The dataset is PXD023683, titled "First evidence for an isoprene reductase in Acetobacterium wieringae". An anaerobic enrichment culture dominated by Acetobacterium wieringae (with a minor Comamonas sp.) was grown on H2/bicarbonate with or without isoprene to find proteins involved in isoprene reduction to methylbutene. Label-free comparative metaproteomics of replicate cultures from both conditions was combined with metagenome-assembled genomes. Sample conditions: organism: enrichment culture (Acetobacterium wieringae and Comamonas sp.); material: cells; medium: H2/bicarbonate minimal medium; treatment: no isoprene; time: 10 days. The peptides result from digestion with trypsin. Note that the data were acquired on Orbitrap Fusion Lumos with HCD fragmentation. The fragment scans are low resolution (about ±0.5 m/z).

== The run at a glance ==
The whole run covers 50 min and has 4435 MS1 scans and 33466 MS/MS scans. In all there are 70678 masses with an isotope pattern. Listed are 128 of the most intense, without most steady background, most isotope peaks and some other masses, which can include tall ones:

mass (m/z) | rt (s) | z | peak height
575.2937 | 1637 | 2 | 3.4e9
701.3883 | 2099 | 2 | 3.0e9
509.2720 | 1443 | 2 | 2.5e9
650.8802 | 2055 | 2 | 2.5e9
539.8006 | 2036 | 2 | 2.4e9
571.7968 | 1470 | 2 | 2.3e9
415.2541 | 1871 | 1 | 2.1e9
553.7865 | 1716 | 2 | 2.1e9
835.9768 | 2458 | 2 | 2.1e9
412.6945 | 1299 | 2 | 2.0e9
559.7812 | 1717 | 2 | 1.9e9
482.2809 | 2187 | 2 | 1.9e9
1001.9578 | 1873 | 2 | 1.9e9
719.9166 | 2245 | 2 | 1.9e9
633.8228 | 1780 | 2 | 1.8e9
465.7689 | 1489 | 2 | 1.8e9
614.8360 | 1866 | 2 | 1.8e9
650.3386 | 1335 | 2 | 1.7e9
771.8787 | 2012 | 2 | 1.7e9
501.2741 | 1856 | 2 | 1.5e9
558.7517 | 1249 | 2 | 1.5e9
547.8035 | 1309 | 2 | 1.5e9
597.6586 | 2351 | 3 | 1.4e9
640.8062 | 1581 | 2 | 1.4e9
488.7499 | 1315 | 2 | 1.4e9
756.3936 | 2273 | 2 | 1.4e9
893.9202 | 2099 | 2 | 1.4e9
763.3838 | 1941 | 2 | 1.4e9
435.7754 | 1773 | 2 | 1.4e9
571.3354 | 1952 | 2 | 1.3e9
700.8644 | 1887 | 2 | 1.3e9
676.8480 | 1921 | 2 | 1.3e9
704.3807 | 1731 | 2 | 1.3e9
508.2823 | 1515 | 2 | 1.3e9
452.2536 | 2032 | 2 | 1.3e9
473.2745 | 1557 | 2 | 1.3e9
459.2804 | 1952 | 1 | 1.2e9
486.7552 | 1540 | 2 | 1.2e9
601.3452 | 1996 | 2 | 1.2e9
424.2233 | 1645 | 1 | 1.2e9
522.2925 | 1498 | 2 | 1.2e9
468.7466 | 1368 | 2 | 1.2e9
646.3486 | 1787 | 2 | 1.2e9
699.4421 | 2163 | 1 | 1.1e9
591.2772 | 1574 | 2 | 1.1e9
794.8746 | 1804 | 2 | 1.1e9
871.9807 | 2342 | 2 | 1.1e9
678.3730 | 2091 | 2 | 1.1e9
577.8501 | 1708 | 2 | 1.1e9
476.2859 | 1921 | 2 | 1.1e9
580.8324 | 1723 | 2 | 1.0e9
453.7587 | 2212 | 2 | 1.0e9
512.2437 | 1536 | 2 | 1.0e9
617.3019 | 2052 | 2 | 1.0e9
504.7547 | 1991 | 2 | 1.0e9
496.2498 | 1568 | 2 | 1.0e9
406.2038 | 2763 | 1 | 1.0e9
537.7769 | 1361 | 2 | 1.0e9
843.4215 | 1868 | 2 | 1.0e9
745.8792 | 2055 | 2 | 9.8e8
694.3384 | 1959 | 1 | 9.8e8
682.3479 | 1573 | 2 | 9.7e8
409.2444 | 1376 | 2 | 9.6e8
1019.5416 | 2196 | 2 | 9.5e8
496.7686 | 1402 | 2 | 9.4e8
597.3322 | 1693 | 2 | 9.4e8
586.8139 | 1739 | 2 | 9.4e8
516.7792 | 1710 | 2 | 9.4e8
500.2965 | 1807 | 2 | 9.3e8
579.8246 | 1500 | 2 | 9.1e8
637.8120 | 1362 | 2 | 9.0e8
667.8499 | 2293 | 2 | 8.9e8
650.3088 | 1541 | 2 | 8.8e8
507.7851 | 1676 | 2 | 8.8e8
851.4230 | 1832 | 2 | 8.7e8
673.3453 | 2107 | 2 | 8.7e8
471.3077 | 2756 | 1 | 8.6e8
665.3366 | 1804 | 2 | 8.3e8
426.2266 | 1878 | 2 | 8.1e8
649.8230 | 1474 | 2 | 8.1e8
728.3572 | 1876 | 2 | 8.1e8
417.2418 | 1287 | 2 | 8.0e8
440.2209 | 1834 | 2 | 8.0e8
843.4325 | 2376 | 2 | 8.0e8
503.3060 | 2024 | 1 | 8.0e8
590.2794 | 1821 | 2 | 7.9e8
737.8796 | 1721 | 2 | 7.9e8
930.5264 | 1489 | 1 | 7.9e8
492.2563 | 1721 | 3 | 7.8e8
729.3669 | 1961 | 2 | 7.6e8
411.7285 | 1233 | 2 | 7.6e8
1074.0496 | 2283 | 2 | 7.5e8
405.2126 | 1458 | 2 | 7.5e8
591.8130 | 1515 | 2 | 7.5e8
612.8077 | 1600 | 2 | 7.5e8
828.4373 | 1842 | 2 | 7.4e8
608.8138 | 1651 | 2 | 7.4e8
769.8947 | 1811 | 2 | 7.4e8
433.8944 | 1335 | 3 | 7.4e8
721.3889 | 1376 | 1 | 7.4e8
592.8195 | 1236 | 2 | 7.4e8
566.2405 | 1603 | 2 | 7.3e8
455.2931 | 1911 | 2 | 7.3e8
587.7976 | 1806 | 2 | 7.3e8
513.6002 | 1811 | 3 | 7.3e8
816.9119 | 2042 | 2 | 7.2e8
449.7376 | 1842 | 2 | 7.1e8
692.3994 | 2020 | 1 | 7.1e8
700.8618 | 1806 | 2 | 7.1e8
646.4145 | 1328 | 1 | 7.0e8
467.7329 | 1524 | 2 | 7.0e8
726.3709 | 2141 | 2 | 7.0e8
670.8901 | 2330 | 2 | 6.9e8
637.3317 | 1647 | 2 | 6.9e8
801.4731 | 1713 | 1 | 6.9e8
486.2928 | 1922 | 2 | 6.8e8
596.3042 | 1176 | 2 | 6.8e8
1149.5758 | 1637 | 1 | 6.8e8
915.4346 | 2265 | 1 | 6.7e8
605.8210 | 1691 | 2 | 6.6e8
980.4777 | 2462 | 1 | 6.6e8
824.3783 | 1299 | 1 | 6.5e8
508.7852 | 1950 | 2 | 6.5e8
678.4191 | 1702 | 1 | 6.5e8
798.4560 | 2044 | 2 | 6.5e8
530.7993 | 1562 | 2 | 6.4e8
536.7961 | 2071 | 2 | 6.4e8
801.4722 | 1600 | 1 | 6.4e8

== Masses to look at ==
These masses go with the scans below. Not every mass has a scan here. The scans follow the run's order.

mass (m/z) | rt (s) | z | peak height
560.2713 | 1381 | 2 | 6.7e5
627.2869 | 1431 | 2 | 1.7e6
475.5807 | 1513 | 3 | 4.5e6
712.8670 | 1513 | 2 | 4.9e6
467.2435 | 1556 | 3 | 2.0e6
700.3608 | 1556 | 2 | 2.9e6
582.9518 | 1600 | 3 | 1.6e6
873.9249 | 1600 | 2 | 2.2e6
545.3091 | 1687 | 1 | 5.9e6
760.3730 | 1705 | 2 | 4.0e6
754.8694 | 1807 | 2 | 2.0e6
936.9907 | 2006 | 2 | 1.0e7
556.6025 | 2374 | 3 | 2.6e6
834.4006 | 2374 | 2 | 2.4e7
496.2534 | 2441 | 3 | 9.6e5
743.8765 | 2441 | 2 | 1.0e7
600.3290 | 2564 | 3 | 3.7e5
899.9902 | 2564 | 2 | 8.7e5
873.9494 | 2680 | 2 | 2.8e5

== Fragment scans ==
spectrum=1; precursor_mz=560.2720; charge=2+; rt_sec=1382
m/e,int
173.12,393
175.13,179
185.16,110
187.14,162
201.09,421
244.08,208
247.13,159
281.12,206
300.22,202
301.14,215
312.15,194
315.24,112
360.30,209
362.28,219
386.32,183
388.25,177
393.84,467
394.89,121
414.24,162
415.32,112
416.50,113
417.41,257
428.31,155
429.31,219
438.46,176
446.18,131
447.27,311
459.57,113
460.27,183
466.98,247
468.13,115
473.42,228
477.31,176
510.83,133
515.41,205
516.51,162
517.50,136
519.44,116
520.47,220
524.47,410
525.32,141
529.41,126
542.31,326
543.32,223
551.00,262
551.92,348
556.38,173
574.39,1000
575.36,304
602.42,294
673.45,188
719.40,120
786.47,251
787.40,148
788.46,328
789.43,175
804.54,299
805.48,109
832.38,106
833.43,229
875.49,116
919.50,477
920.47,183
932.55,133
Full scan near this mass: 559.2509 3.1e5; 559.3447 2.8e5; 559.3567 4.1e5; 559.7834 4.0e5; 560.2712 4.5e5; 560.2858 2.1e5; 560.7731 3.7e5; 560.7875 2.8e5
Labelled peaks:
* 173.12 = a2
* 201.09 = b2
* 362.28 = y3
* 447.27 = b4
* 460.27 = y4-NH3 or y8++
* 477.31 = y4
* 556.38 = y5-H2O
* 574.39 = y5
* 575.36 = y5 isotope
* 673.45 = y6
* 788.46 = y7
* 789.43 = y7 isotope
* 919.50 = y8
* 920.47 = y8 isotope
Interpretation: AEMDVPN[Deamidated]SKK
Probability: 98%

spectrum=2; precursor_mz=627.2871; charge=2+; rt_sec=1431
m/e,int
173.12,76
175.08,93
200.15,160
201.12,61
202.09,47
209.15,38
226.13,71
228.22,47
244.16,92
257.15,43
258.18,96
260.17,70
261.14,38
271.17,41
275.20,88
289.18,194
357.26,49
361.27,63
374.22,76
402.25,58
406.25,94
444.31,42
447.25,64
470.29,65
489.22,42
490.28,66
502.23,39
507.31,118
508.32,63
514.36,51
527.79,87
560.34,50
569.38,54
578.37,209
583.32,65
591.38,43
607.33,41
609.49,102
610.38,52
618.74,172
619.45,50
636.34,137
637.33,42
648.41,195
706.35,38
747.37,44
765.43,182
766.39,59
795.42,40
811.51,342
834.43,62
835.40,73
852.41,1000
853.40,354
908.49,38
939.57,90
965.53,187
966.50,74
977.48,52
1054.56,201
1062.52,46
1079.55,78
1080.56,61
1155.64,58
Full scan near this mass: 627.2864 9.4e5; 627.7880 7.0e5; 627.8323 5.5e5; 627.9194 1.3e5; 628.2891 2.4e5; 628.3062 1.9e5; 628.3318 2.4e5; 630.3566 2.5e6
Labelled peaks:
* 175.08 = b2
* 257.15 = y2-H2O
* 258.18 = y2-NH3
* 271.17 = b3-H2O
* 275.20 = y2
* 289.18 = b3
* 402.25 = b4
* 406.25 = y3
* 489.22 = b5
* 490.28 = y4-NH3
* 507.31 = y4
* 636.34 = y5
* 637.33 = y5 isotope
* 765.43 = y6
* 766.39 = y6 isotope
* 834.43 = y7-H2O
* 835.40 = y7-NH3
* 852.41 = y7
* 853.40 = y7 isotope
* 965.53 = y8
* 966.50 = y8 isotope
* 1062.52 = y9-NH3
Interpretation: SSNISEETMQK
Probability: 99%

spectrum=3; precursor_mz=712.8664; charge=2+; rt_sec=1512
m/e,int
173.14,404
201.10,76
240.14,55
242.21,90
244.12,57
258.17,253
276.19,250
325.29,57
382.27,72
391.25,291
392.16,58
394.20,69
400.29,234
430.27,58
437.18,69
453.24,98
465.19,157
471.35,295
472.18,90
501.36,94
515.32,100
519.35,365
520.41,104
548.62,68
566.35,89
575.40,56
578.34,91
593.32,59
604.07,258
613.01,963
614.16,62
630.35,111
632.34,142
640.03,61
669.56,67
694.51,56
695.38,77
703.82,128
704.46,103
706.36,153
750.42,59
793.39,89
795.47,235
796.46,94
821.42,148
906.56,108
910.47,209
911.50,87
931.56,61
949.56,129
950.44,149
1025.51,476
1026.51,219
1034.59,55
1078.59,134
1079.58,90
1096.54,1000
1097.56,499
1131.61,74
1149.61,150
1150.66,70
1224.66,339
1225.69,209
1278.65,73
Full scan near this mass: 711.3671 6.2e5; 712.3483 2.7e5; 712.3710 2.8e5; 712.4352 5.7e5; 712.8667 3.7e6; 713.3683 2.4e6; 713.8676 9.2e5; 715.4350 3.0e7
Labelled peaks:
* 173.14 = a2
* 201.10 = b2
* 258.17 = y2-H2O
* 276.19 = y2
* 382.27 = b4-H2O
* 391.25 = y3
* 392.16 = y3 isotope
* 400.29 = b4
* 501.36 = y4-H2O
* 515.32 = b5
* 519.35 = y4
* 520.41 = y4 isotope
* 575.40 = b10++
* 613.01 = y10++
* 630.35 = b6
* 632.34 = y5
* 640.03 = b11++
* 669.56 = y11++
* 703.82 = prec-H2O++
* 793.39 = b7
* 795.47 = y6
* 796.46 = y6 isotope
* 906.56 = b8
* 910.47 = y7
* 911.50 = y7 isotope
* 1025.51 = y8
* 1026.51 = y8 isotope
* 1034.59 = b9
* 1078.59 = y9-H2O
* 1079.58 = y9-H2O isotope
* 1096.54 = y9
* 1097.56 = y9 isotope
* 1131.61 = b10-H2O
* 1149.61 = b10
* 1150.66 = b10 isotope
* 1224.66 = y10
* 1225.69 = y10 isotope
* 1278.65 = b11
Interpretation: SLKADDYIKDEK
Probability: 99%

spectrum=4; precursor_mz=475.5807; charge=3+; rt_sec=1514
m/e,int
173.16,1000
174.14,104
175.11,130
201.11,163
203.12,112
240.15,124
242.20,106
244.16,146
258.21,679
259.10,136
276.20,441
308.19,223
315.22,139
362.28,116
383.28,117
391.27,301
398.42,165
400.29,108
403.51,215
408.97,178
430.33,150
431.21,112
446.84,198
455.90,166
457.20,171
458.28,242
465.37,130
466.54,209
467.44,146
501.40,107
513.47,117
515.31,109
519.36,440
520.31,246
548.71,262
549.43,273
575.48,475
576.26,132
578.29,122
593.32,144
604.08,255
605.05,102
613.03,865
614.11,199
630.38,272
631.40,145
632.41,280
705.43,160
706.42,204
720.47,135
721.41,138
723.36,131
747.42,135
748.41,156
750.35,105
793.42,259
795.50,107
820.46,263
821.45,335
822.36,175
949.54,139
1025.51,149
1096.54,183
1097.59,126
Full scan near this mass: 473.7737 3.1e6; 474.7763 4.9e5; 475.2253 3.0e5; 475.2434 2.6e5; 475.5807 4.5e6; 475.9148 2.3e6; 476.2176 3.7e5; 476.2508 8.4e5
Same neutral mass as scan 3, at another charge and at about the same time. Recurring here: scan 3's y2, y3, y4, y5, y6, y8, y9 and y10++.
Labelled peaks:
* 173.16 = a2
* 201.11 = b2
* 258.21 = b5++ or y2-H2O
* 276.20 = y2
* 383.28 = b4-NH3
* 391.27 = y3
* 398.42 = y6++
* 400.29 = b4
* 446.84 = y11+++ or y7-H2O++
* 455.90 = y7++
* 513.47 = y8++
* 515.31 = b5
* 519.36 = y4
* 548.71 = y9++
* 575.48 = b10++
* 613.03 = y10++
* 630.38 = b6
* 631.40 = b6 isotope
* 632.41 = y5
* 793.42 = b7
* 795.50 = y6
* 1025.51 = y8
* 1096.54 = y9
* 1097.59 = y9 isotope
Interpretation: SLKADDYIKDEK
Probability: 99%

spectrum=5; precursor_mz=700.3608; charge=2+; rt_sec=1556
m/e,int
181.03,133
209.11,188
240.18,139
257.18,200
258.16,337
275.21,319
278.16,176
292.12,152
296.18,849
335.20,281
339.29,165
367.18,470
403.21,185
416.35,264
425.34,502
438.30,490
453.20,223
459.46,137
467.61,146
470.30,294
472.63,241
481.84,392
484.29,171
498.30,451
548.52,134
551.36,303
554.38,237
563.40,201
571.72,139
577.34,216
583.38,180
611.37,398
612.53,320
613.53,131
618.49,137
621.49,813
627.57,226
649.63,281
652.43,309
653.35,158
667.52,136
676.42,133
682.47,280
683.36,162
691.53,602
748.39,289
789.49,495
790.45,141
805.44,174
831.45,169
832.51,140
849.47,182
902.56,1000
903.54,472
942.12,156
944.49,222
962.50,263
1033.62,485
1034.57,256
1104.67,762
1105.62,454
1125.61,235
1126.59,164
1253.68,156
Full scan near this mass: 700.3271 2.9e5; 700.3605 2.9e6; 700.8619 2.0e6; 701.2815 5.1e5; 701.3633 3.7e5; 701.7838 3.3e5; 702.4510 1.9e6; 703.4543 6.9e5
Labelled peaks:
* 257.18 = y2-H2O
* 258.16 = y2-NH3
* 275.21 = y2
* 278.16 = b3-H2O
* 296.18 = b3
* 339.29 = a4
* 367.18 = b4
* 425.34 = b8++
* 438.30 = y3
* 470.30 = a5
* 481.84 = b9++
* 498.30 = b5
* 551.36 = y4
* 563.40 = b10++
* 583.38 = a6
* 611.37 = b6
* 621.49 = y10++
* 627.57 = b11++
* 652.43 = y5
* 653.35 = y5 isotope
* 691.53 = prec-H2O++
* 748.39 = b7
* 789.49 = y6
* 790.45 = y6 isotope
* 831.45 = b8-H2O
* 849.47 = b8
* 902.56 = y7
* 903.54 = y7 isotope
* 944.49 = b9-H2O
* 962.50 = b9
* 1033.62 = y8
* 1034.57 = y8 isotope
* 1104.67 = y9
* 1105.62 = y9 isotope
* 1125.61 = b10
* 1126.59 = b10 isotope
* 1253.68 = b11
Interpretation: TGHAMLHTLYQK
Probability: 99%

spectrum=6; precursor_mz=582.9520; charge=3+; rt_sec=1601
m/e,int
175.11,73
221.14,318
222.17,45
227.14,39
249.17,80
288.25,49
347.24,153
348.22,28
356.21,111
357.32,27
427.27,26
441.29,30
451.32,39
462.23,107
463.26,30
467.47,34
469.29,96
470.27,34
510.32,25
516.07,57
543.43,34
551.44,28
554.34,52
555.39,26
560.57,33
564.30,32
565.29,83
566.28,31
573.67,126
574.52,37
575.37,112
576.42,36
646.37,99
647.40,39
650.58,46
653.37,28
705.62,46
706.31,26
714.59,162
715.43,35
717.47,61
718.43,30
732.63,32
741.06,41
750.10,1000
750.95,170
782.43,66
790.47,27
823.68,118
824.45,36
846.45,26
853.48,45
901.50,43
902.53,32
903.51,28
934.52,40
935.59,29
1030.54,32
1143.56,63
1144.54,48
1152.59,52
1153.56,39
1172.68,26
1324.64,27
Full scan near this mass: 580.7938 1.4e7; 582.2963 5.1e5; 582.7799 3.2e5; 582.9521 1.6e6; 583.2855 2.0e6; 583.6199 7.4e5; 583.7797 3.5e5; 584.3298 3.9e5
Labelled peaks:
* 175.11 = y1
* 221.14 = a2
* 249.17 = b2
* 288.25 = y5++
* 347.24 = y3
* 451.32 = b8++
* 462.23 = y4
* 463.26 = y4 isotope
* 551.44 = b10++
* 575.37 = y5
* 576.42 = y5 isotope
* 646.37 = y6
* 647.40 = y6 isotope
* 650.58 = y12++
* 714.59 = y13++
* 717.47 = y7
* 718.43 = y7 isotope
* 750.10 = y14++
* 823.68 = y15++
* 846.45 = y8
* 901.50 = b8
* 902.53 = b8 isotope
* 1030.54 = b9
* 1143.56 = y11
* 1144.54 = y11 isotope
* 1172.68 = b11
Interpretation: TFAQRPAEEAAIDGDR
Probability: 99%

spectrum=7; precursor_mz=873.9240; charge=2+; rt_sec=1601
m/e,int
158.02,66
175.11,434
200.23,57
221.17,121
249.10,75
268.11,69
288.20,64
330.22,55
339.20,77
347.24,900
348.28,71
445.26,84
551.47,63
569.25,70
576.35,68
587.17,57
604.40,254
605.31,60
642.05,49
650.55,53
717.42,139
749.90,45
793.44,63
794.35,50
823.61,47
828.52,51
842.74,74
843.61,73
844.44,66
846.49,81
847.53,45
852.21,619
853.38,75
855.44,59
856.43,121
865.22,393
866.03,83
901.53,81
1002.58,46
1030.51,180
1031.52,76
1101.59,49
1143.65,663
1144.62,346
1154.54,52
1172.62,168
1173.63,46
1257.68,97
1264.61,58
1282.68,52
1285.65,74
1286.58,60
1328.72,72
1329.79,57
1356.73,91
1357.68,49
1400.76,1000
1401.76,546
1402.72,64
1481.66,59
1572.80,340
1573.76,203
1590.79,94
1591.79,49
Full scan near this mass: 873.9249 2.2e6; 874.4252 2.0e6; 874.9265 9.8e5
The same neutral mass as scan 6, at another charge and at about the same time. The peaks in common include scan 6's y1, y3, y7, y8, y11, y12++, y14++ and y15++.
Labelled peaks:
* 175.11 = y1
* 221.17 = a2
* 249.10 = b2
* 330.22 = y3-NH3
* 347.24 = y3
* 445.26 = y4-NH3
* 576.35 = a5
* 604.40 = b5
* 605.31 = b5 isotope
* 650.55 = y12++
* 717.42 = y7
* 749.90 = y14++
* 823.61 = y15++
* 828.52 = y8-H2O
* 846.49 = y8
* 847.53 = y8 isotope
* 865.22 = prec-H2O++
* 901.53 = b8
* 1002.58 = a9
* 1030.51 = b9
* 1031.52 = b9 isotope
* 1101.59 = b10
* 1143.65 = y11
* 1144.62 = y11 isotope
* 1154.54 = b11-H2O
* 1172.62 = b11
* 1173.63 = b11 isotope
* 1257.68 = a12
* 1282.68 = y12-NH3
* 1285.65 = b12
* 1286.58 = b12 isotope
* 1400.76 = b13
* 1401.76 = b13 isotope
* 1481.66 = y14-NH3
* 1572.80 = b15
* 1573.76 = b15 isotope
Interpretation: TFAQRPAEEAAIDGDR
Probability: 99%

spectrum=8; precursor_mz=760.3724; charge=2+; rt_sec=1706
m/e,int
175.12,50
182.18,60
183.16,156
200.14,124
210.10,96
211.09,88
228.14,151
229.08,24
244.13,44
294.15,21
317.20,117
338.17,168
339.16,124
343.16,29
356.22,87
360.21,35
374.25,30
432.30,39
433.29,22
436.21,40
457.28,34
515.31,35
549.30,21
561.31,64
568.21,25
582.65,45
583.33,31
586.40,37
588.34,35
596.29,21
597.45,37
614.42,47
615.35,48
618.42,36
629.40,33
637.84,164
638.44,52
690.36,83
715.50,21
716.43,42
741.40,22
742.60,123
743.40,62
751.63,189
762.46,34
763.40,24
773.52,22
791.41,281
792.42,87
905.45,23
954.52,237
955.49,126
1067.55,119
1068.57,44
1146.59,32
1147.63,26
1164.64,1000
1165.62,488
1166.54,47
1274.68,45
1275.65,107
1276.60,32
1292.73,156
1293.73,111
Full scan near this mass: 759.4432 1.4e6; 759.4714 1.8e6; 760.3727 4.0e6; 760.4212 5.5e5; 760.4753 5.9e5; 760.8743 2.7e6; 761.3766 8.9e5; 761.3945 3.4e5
Labelled peaks:
* 175.12 = y1
* 200.14 = a2
* 210.10 = b2-H2O
* 228.14 = b2
* 317.20 = y3
* 338.17 = b3-H2O
* 356.22 = b3
* 432.30 = y4
* 436.21 = b4-NH3
* 549.30 = b5-NH3
* 561.31 = y5
* 637.84 = y11-H2O++
* 690.36 = y6
* 751.63 = prec-H2O++
* 773.52 = y7-H2O
* 791.41 = y7
* 792.42 = y7 isotope
* 954.52 = y8
* 955.49 = y8 isotope
* 1067.55 = y9
* 1068.57 = y9 isotope
* 1146.59 = y10-H2O
* 1164.64 = y10
* 1165.62 = y10 isotope
* 1275.65 = y11-NH3
* 1276.60 = y11-NH3 isotope
* 1292.73 = y11
* 1293.73 = y11 isotope
Interpretation: QVQPLYTEEDAAR
Probability: 99%

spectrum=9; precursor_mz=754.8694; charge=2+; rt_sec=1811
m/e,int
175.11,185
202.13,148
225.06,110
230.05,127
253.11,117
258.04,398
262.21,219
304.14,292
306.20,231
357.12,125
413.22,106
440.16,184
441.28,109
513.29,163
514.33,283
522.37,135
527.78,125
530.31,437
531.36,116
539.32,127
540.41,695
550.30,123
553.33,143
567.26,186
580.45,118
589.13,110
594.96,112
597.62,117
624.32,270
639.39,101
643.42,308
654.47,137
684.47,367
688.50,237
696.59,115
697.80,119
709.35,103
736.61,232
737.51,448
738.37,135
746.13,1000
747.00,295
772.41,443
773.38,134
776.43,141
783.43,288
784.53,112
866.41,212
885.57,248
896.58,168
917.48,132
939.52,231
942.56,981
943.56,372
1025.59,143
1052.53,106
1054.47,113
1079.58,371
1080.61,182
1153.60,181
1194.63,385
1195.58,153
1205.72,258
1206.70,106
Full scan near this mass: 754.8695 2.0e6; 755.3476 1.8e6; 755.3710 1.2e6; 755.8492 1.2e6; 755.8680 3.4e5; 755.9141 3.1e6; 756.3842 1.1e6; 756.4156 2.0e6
Labelled peaks:
* 175.11 = y1
* 202.13 = b2
* 304.14 = y2
* 413.22 = b4-NH3
* 513.29 = y4-NH3
* 530.31 = y4
* 531.36 = y4 isotope
* 539.32 = a5
* 540.41 = y9++
* 550.30 = b5-NH3
* 567.26 = b5
* 624.32 = b6
* 643.42 = y5
* 654.47 = y11++
* 737.51 = b7
* 738.37 = b7 isotope
* 746.13 = prec-H2O++
* 772.41 = y6
* 773.38 = y6 isotope
* 866.41 = b8
* 885.57 = y7
* 942.56 = y8
* 943.56 = y8 isotope
* 1079.58 = y9
* 1080.61 = y9 isotope
* 1194.63 = y10
* 1195.58 = y10 isotope
* 1205.72 = b11
* 1206.70 = b11 isotope
Interpretation: NSLDHGIELPEER
Probability: 99%

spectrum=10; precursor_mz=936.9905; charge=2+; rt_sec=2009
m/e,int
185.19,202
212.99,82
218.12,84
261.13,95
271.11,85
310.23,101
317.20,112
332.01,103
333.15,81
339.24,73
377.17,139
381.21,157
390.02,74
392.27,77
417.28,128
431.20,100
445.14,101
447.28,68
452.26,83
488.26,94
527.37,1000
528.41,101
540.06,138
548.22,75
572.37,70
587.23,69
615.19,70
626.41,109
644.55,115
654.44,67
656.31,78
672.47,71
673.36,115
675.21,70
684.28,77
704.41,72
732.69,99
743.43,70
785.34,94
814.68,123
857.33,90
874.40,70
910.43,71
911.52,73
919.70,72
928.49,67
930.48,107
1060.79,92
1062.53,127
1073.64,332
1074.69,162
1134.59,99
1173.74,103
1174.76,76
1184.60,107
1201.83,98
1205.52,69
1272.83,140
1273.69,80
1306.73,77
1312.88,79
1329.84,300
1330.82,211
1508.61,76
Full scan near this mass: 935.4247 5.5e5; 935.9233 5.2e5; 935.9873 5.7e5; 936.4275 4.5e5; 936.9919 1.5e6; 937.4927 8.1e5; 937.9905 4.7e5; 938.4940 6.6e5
Labelled peaks:
* 185.19 = b2
* 218.12 = y2
* 317.20 = y3
* 417.28 = a4
* 445.14 = b4
* 527.37 = y5
* 528.41 = y5 isotope
* 626.41 = y6
* 644.55 = a7
* 654.44 = b7-H2O
* 672.47 = b7
* 814.68 = y8
* 857.33 = b9
* 911.52 = y9-H2O
* 1073.64 = y11
* 1074.69 = y11 isotope
* 1184.60 = y12-NH3
* 1201.83 = y12
* 1272.83 = y13
* 1273.69 = y13 isotope
* 1312.88 = y14-NH3
* 1329.84 = y14
* 1330.82 = y14 isotope
Interpretation: IAMEVGAQGSDSTVPLVAK
Probability: 99%

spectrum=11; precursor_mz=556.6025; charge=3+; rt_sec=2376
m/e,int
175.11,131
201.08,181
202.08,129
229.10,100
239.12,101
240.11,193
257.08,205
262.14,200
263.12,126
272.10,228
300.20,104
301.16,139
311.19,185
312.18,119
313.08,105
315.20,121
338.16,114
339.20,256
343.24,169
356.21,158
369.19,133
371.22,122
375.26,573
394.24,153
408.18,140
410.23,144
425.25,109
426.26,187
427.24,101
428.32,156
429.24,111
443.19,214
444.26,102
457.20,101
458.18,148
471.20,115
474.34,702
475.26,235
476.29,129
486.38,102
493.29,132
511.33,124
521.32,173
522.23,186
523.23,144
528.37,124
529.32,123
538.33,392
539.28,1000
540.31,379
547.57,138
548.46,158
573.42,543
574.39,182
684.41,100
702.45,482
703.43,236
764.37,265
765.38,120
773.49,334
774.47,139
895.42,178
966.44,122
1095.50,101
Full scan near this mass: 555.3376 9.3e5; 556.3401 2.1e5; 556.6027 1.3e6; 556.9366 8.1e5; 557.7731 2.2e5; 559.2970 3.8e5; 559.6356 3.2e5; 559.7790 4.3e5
Labelled peaks:
* 175.11 = y1
* 262.14 = y2
* 272.10 = b3
* 343.24 = a4
* 371.22 = b4
* 375.26 = y3
* 474.34 = y4
* 475.26 = y4 isotope
* 539.28 = b10-H2O++
* 548.46 = b10++
* 573.42 = y5
* 574.39 = y5 isotope
* 684.41 = y6-H2O
* 702.45 = y6
* 703.43 = y6 isotope
* 764.37 = b7
* 765.38 = b7 isotope
* 773.49 = y7
* 774.47 = y7 isotope
* 895.42 = b8
* 966.44 = b9
* 1095.50 = b10
Interpretation: VGDVYDDMAEVVLSR
Probability: 99%

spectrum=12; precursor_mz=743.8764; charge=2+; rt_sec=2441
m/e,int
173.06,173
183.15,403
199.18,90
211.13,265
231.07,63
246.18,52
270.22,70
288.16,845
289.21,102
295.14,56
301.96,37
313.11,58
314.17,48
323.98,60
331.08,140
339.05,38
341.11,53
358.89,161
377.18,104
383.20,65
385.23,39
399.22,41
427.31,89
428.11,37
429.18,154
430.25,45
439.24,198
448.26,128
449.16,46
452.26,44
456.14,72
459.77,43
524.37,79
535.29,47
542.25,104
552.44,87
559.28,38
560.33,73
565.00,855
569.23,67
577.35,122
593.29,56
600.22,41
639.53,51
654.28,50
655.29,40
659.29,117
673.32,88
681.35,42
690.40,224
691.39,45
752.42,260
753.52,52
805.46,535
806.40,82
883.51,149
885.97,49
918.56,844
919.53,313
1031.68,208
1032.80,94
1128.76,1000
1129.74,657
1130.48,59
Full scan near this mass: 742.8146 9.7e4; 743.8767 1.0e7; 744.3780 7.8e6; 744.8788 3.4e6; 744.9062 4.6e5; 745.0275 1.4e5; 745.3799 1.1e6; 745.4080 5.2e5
Labelled peaks:
* 173.06 = b2
* 246.18 = y2
* 270.22 = b3-H2O
* 288.16 = b3
* 331.08 = a4
* 341.11 = b4-H2O
* 377.18 = y3
* 439.24 = b5-NH3
* 448.26 = y4
* 449.16 = y4 isotope
* 456.14 = b5
* 459.77 = y8++
* 559.28 = y5-H2O
* 560.33 = y5-NH3
* 565.00 = y10++
* 569.23 = b6
* 577.35 = y5
* 673.32 = y6-NH3
* 690.40 = y6
* 691.39 = y6 isotope
* 805.46 = y7
* 806.40 = y7 isotope
* 918.56 = y8
* 919.53 = y8 isotope
* 1031.68 = y9
* 1032.80 = y9 isotope
* 1128.76 = y10
* 1129.74 = y10 isotope
Interpretation: GDDAPIIDIEAMVK
Probability: 99%

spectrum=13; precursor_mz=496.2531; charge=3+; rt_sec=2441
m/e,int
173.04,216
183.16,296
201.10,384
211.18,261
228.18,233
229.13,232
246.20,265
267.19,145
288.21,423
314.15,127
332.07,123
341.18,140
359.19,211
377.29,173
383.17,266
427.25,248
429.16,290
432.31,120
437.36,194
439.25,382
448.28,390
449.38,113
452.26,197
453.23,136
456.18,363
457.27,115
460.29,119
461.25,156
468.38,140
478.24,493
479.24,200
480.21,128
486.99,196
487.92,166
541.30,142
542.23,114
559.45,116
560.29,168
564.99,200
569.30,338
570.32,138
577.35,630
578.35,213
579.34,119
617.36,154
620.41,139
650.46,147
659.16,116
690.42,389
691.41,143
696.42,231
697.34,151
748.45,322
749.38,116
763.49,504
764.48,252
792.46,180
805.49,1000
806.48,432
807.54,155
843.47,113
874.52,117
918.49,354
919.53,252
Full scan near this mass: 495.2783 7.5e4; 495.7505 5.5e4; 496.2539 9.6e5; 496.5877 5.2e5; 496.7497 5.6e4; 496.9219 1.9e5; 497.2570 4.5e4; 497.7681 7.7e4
Same neutral mass as scan 12, in a different charge state and at about the same time. Recurring here: that scan's y2, y3, y4, y5, y6, y7, y8 and y10++.
Labelled peaks:
* 173.04 = b2
* 228.18 = y2-H2O
* 246.20 = y2
* 288.21 = b3
* 341.18 = b4-H2O
* 359.19 = b4
* 377.29 = y3
* 448.28 = y4
* 449.38 = y4 isotope
* 456.18 = b5
* 457.27 = b5 isotope
* 541.30 = a6
* 560.29 = y5-NH3
* 564.99 = y10++
* 569.30 = b6
* 570.32 = b6 isotope
* 577.35 = y5
* 578.35 = y5 isotope
* 690.42 = y6
* 691.41 = y6 isotope
* 805.49 = y7
* 806.48 = y7 isotope
* 918.49 = y8
* 919.53 = y8 isotope
Interpretation: GDDAPIIDIEAMVK
Probability: 99%

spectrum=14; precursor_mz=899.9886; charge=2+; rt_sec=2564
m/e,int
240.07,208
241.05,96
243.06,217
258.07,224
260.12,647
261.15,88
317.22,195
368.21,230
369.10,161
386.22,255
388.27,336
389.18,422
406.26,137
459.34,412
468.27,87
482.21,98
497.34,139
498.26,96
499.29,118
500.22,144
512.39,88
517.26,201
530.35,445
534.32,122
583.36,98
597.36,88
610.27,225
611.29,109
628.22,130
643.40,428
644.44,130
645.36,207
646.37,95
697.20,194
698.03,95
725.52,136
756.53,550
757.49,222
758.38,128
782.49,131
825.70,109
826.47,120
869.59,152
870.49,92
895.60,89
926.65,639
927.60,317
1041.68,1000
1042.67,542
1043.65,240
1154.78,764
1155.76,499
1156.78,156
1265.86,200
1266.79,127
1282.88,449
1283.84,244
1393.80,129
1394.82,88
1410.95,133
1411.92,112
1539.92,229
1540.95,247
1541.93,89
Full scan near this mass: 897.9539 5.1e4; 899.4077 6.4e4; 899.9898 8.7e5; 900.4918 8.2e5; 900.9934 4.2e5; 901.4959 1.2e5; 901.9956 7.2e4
Labelled peaks:
* 243.06 = b2-NH3
* 260.12 = b2
* 317.22 = y3
* 388.27 = y4
* 389.18 = b3
* 459.34 = y5
* 499.29 = b4-H2O
* 500.22 = b4-NH3
* 512.39 = y6-H2O
* 517.26 = b4
* 530.35 = y6
* 628.22 = b5-NH3
* 643.40 = y7
* 644.44 = y7 isotope
* 645.36 = b5
* 646.37 = b5 isotope
* 756.53 = y8
* 757.49 = y8 isotope
* 758.38 = b6
* 825.70 = y16-H2O++
* 869.59 = y9
* 870.49 = y9 isotope
* 926.65 = y10
* 927.60 = y10 isotope
* 1041.68 = y11
* 1042.67 = y11 isotope
* 1154.78 = y12
* 1155.76 = y12 isotope
* 1282.88 = y13
* 1283.84 = y13 isotope
* 1393.80 = b13-H2O or y14-NH3
* 1410.95 = y14
* 1411.92 = y14 isotope
* 1539.92 = y15
* 1540.95 = y15 isotope
Interpretation: MQEQQLDGIILAAAGLK
Probability: 99%

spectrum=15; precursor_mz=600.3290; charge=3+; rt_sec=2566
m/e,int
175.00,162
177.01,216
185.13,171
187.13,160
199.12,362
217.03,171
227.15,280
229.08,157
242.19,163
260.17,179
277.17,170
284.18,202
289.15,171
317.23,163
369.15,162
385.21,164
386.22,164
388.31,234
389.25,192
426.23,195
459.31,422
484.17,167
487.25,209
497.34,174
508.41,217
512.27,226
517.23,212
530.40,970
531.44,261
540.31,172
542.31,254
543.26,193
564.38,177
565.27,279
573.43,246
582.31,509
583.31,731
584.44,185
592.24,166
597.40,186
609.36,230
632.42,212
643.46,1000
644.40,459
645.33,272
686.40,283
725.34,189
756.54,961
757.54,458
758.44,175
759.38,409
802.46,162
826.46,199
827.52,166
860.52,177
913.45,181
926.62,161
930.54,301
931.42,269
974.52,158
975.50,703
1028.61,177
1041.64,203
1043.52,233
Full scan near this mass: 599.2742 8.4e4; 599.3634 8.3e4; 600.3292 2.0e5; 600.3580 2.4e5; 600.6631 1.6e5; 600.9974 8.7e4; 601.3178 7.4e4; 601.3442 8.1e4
Same neutral mass as scan 14, in a different charge state and at about the same time. Shared peaks include scan 14's y3, y4, y5, y6, y7, y8, y10 and y11.
Labelled peaks:
* 242.19 = y2-H2O or b2-H2O
* 260.17 = b2 or y2
* 317.23 = y3
* 388.31 = y4
* 459.31 = y5
* 517.23 = b4
* 530.40 = y6
* 531.44 = y6 isotope
* 643.46 = y7
* 644.40 = y7 isotope
* 756.54 = y8
* 757.54 = y8 isotope
* 926.62 = y10
* 930.54 = b8
* 1041.64 = y11
* 1043.52 = b9
Interpretation: MQEQQLDGIILAAAGLK
Probability: 99%

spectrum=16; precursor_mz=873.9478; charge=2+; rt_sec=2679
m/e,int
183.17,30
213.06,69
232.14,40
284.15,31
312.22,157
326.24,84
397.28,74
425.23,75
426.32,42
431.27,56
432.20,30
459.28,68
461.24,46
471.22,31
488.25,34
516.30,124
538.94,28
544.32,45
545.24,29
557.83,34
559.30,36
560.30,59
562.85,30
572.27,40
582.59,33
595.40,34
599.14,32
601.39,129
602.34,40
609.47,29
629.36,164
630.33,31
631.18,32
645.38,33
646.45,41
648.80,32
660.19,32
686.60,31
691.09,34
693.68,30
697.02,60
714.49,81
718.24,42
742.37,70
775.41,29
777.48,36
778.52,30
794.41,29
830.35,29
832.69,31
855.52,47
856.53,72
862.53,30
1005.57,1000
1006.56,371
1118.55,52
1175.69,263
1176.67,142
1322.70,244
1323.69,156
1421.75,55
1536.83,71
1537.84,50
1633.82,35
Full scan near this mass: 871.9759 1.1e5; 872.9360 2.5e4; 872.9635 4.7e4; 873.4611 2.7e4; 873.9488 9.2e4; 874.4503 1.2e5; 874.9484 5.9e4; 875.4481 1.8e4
Labelled peaks:
* 183.17 = a2
* 232.14 = y2
* 326.24 = b3
* 397.28 = a4
* 425.23 = b4
* 544.32 = a5
* 572.27 = b5
* 601.39 = a6
* 629.36 = b6
* 630.33 = b6 isotope
* 646.45 = y6
* 714.49 = a7
* 742.37 = b7
* 777.48 = y7
* 1005.57 = y9
* 1006.56 = y9 isotope
* 1118.55 = y10
* 1175.69 = y11
* 1176.67 = y11 isotope
* 1322.70 = y12
* 1323.69 = y12 isotope
* 1421.75 = y13
* 1536.83 = y14
* 1537.84 = y14 isotope
* 1633.82 = y15
Interpretation: IPDVFGIPMMTLAEGR
Probability: 99%

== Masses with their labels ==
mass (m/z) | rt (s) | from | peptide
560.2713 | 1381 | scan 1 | AEMDVPN[Deamidated]SKK
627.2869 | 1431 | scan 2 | SSNISEETMQK
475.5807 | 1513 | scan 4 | SLKADDYIKDEK
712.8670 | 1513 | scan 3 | SLKADDYIKDEK
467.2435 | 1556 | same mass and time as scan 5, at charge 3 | TGHAMLHTLYQK
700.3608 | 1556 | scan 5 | TGHAMLHTLYQK
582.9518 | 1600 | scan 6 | TFAQRPAEEAAIDGDR
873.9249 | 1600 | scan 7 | TFAQRPAEEAAIDGDR
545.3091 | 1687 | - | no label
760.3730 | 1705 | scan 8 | QVQPLYTEEDAAR
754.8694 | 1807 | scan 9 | NSLDHGIELPEER
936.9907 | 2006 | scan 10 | IAMEVGAQGSDSTVPLVAK
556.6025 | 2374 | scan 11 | VGDVYDDMAEVVLSR
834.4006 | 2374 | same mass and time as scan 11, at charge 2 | VGDVYDDMAEVVLSR
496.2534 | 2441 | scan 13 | GDDAPIIDIEAMVK
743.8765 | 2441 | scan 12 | GDDAPIIDIEAMVK
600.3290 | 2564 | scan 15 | MQEQQLDGIILAAAGLK
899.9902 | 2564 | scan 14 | MQEQQLDGIILAAAGLK
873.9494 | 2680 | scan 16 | IPDVFGIPMMTLAEGR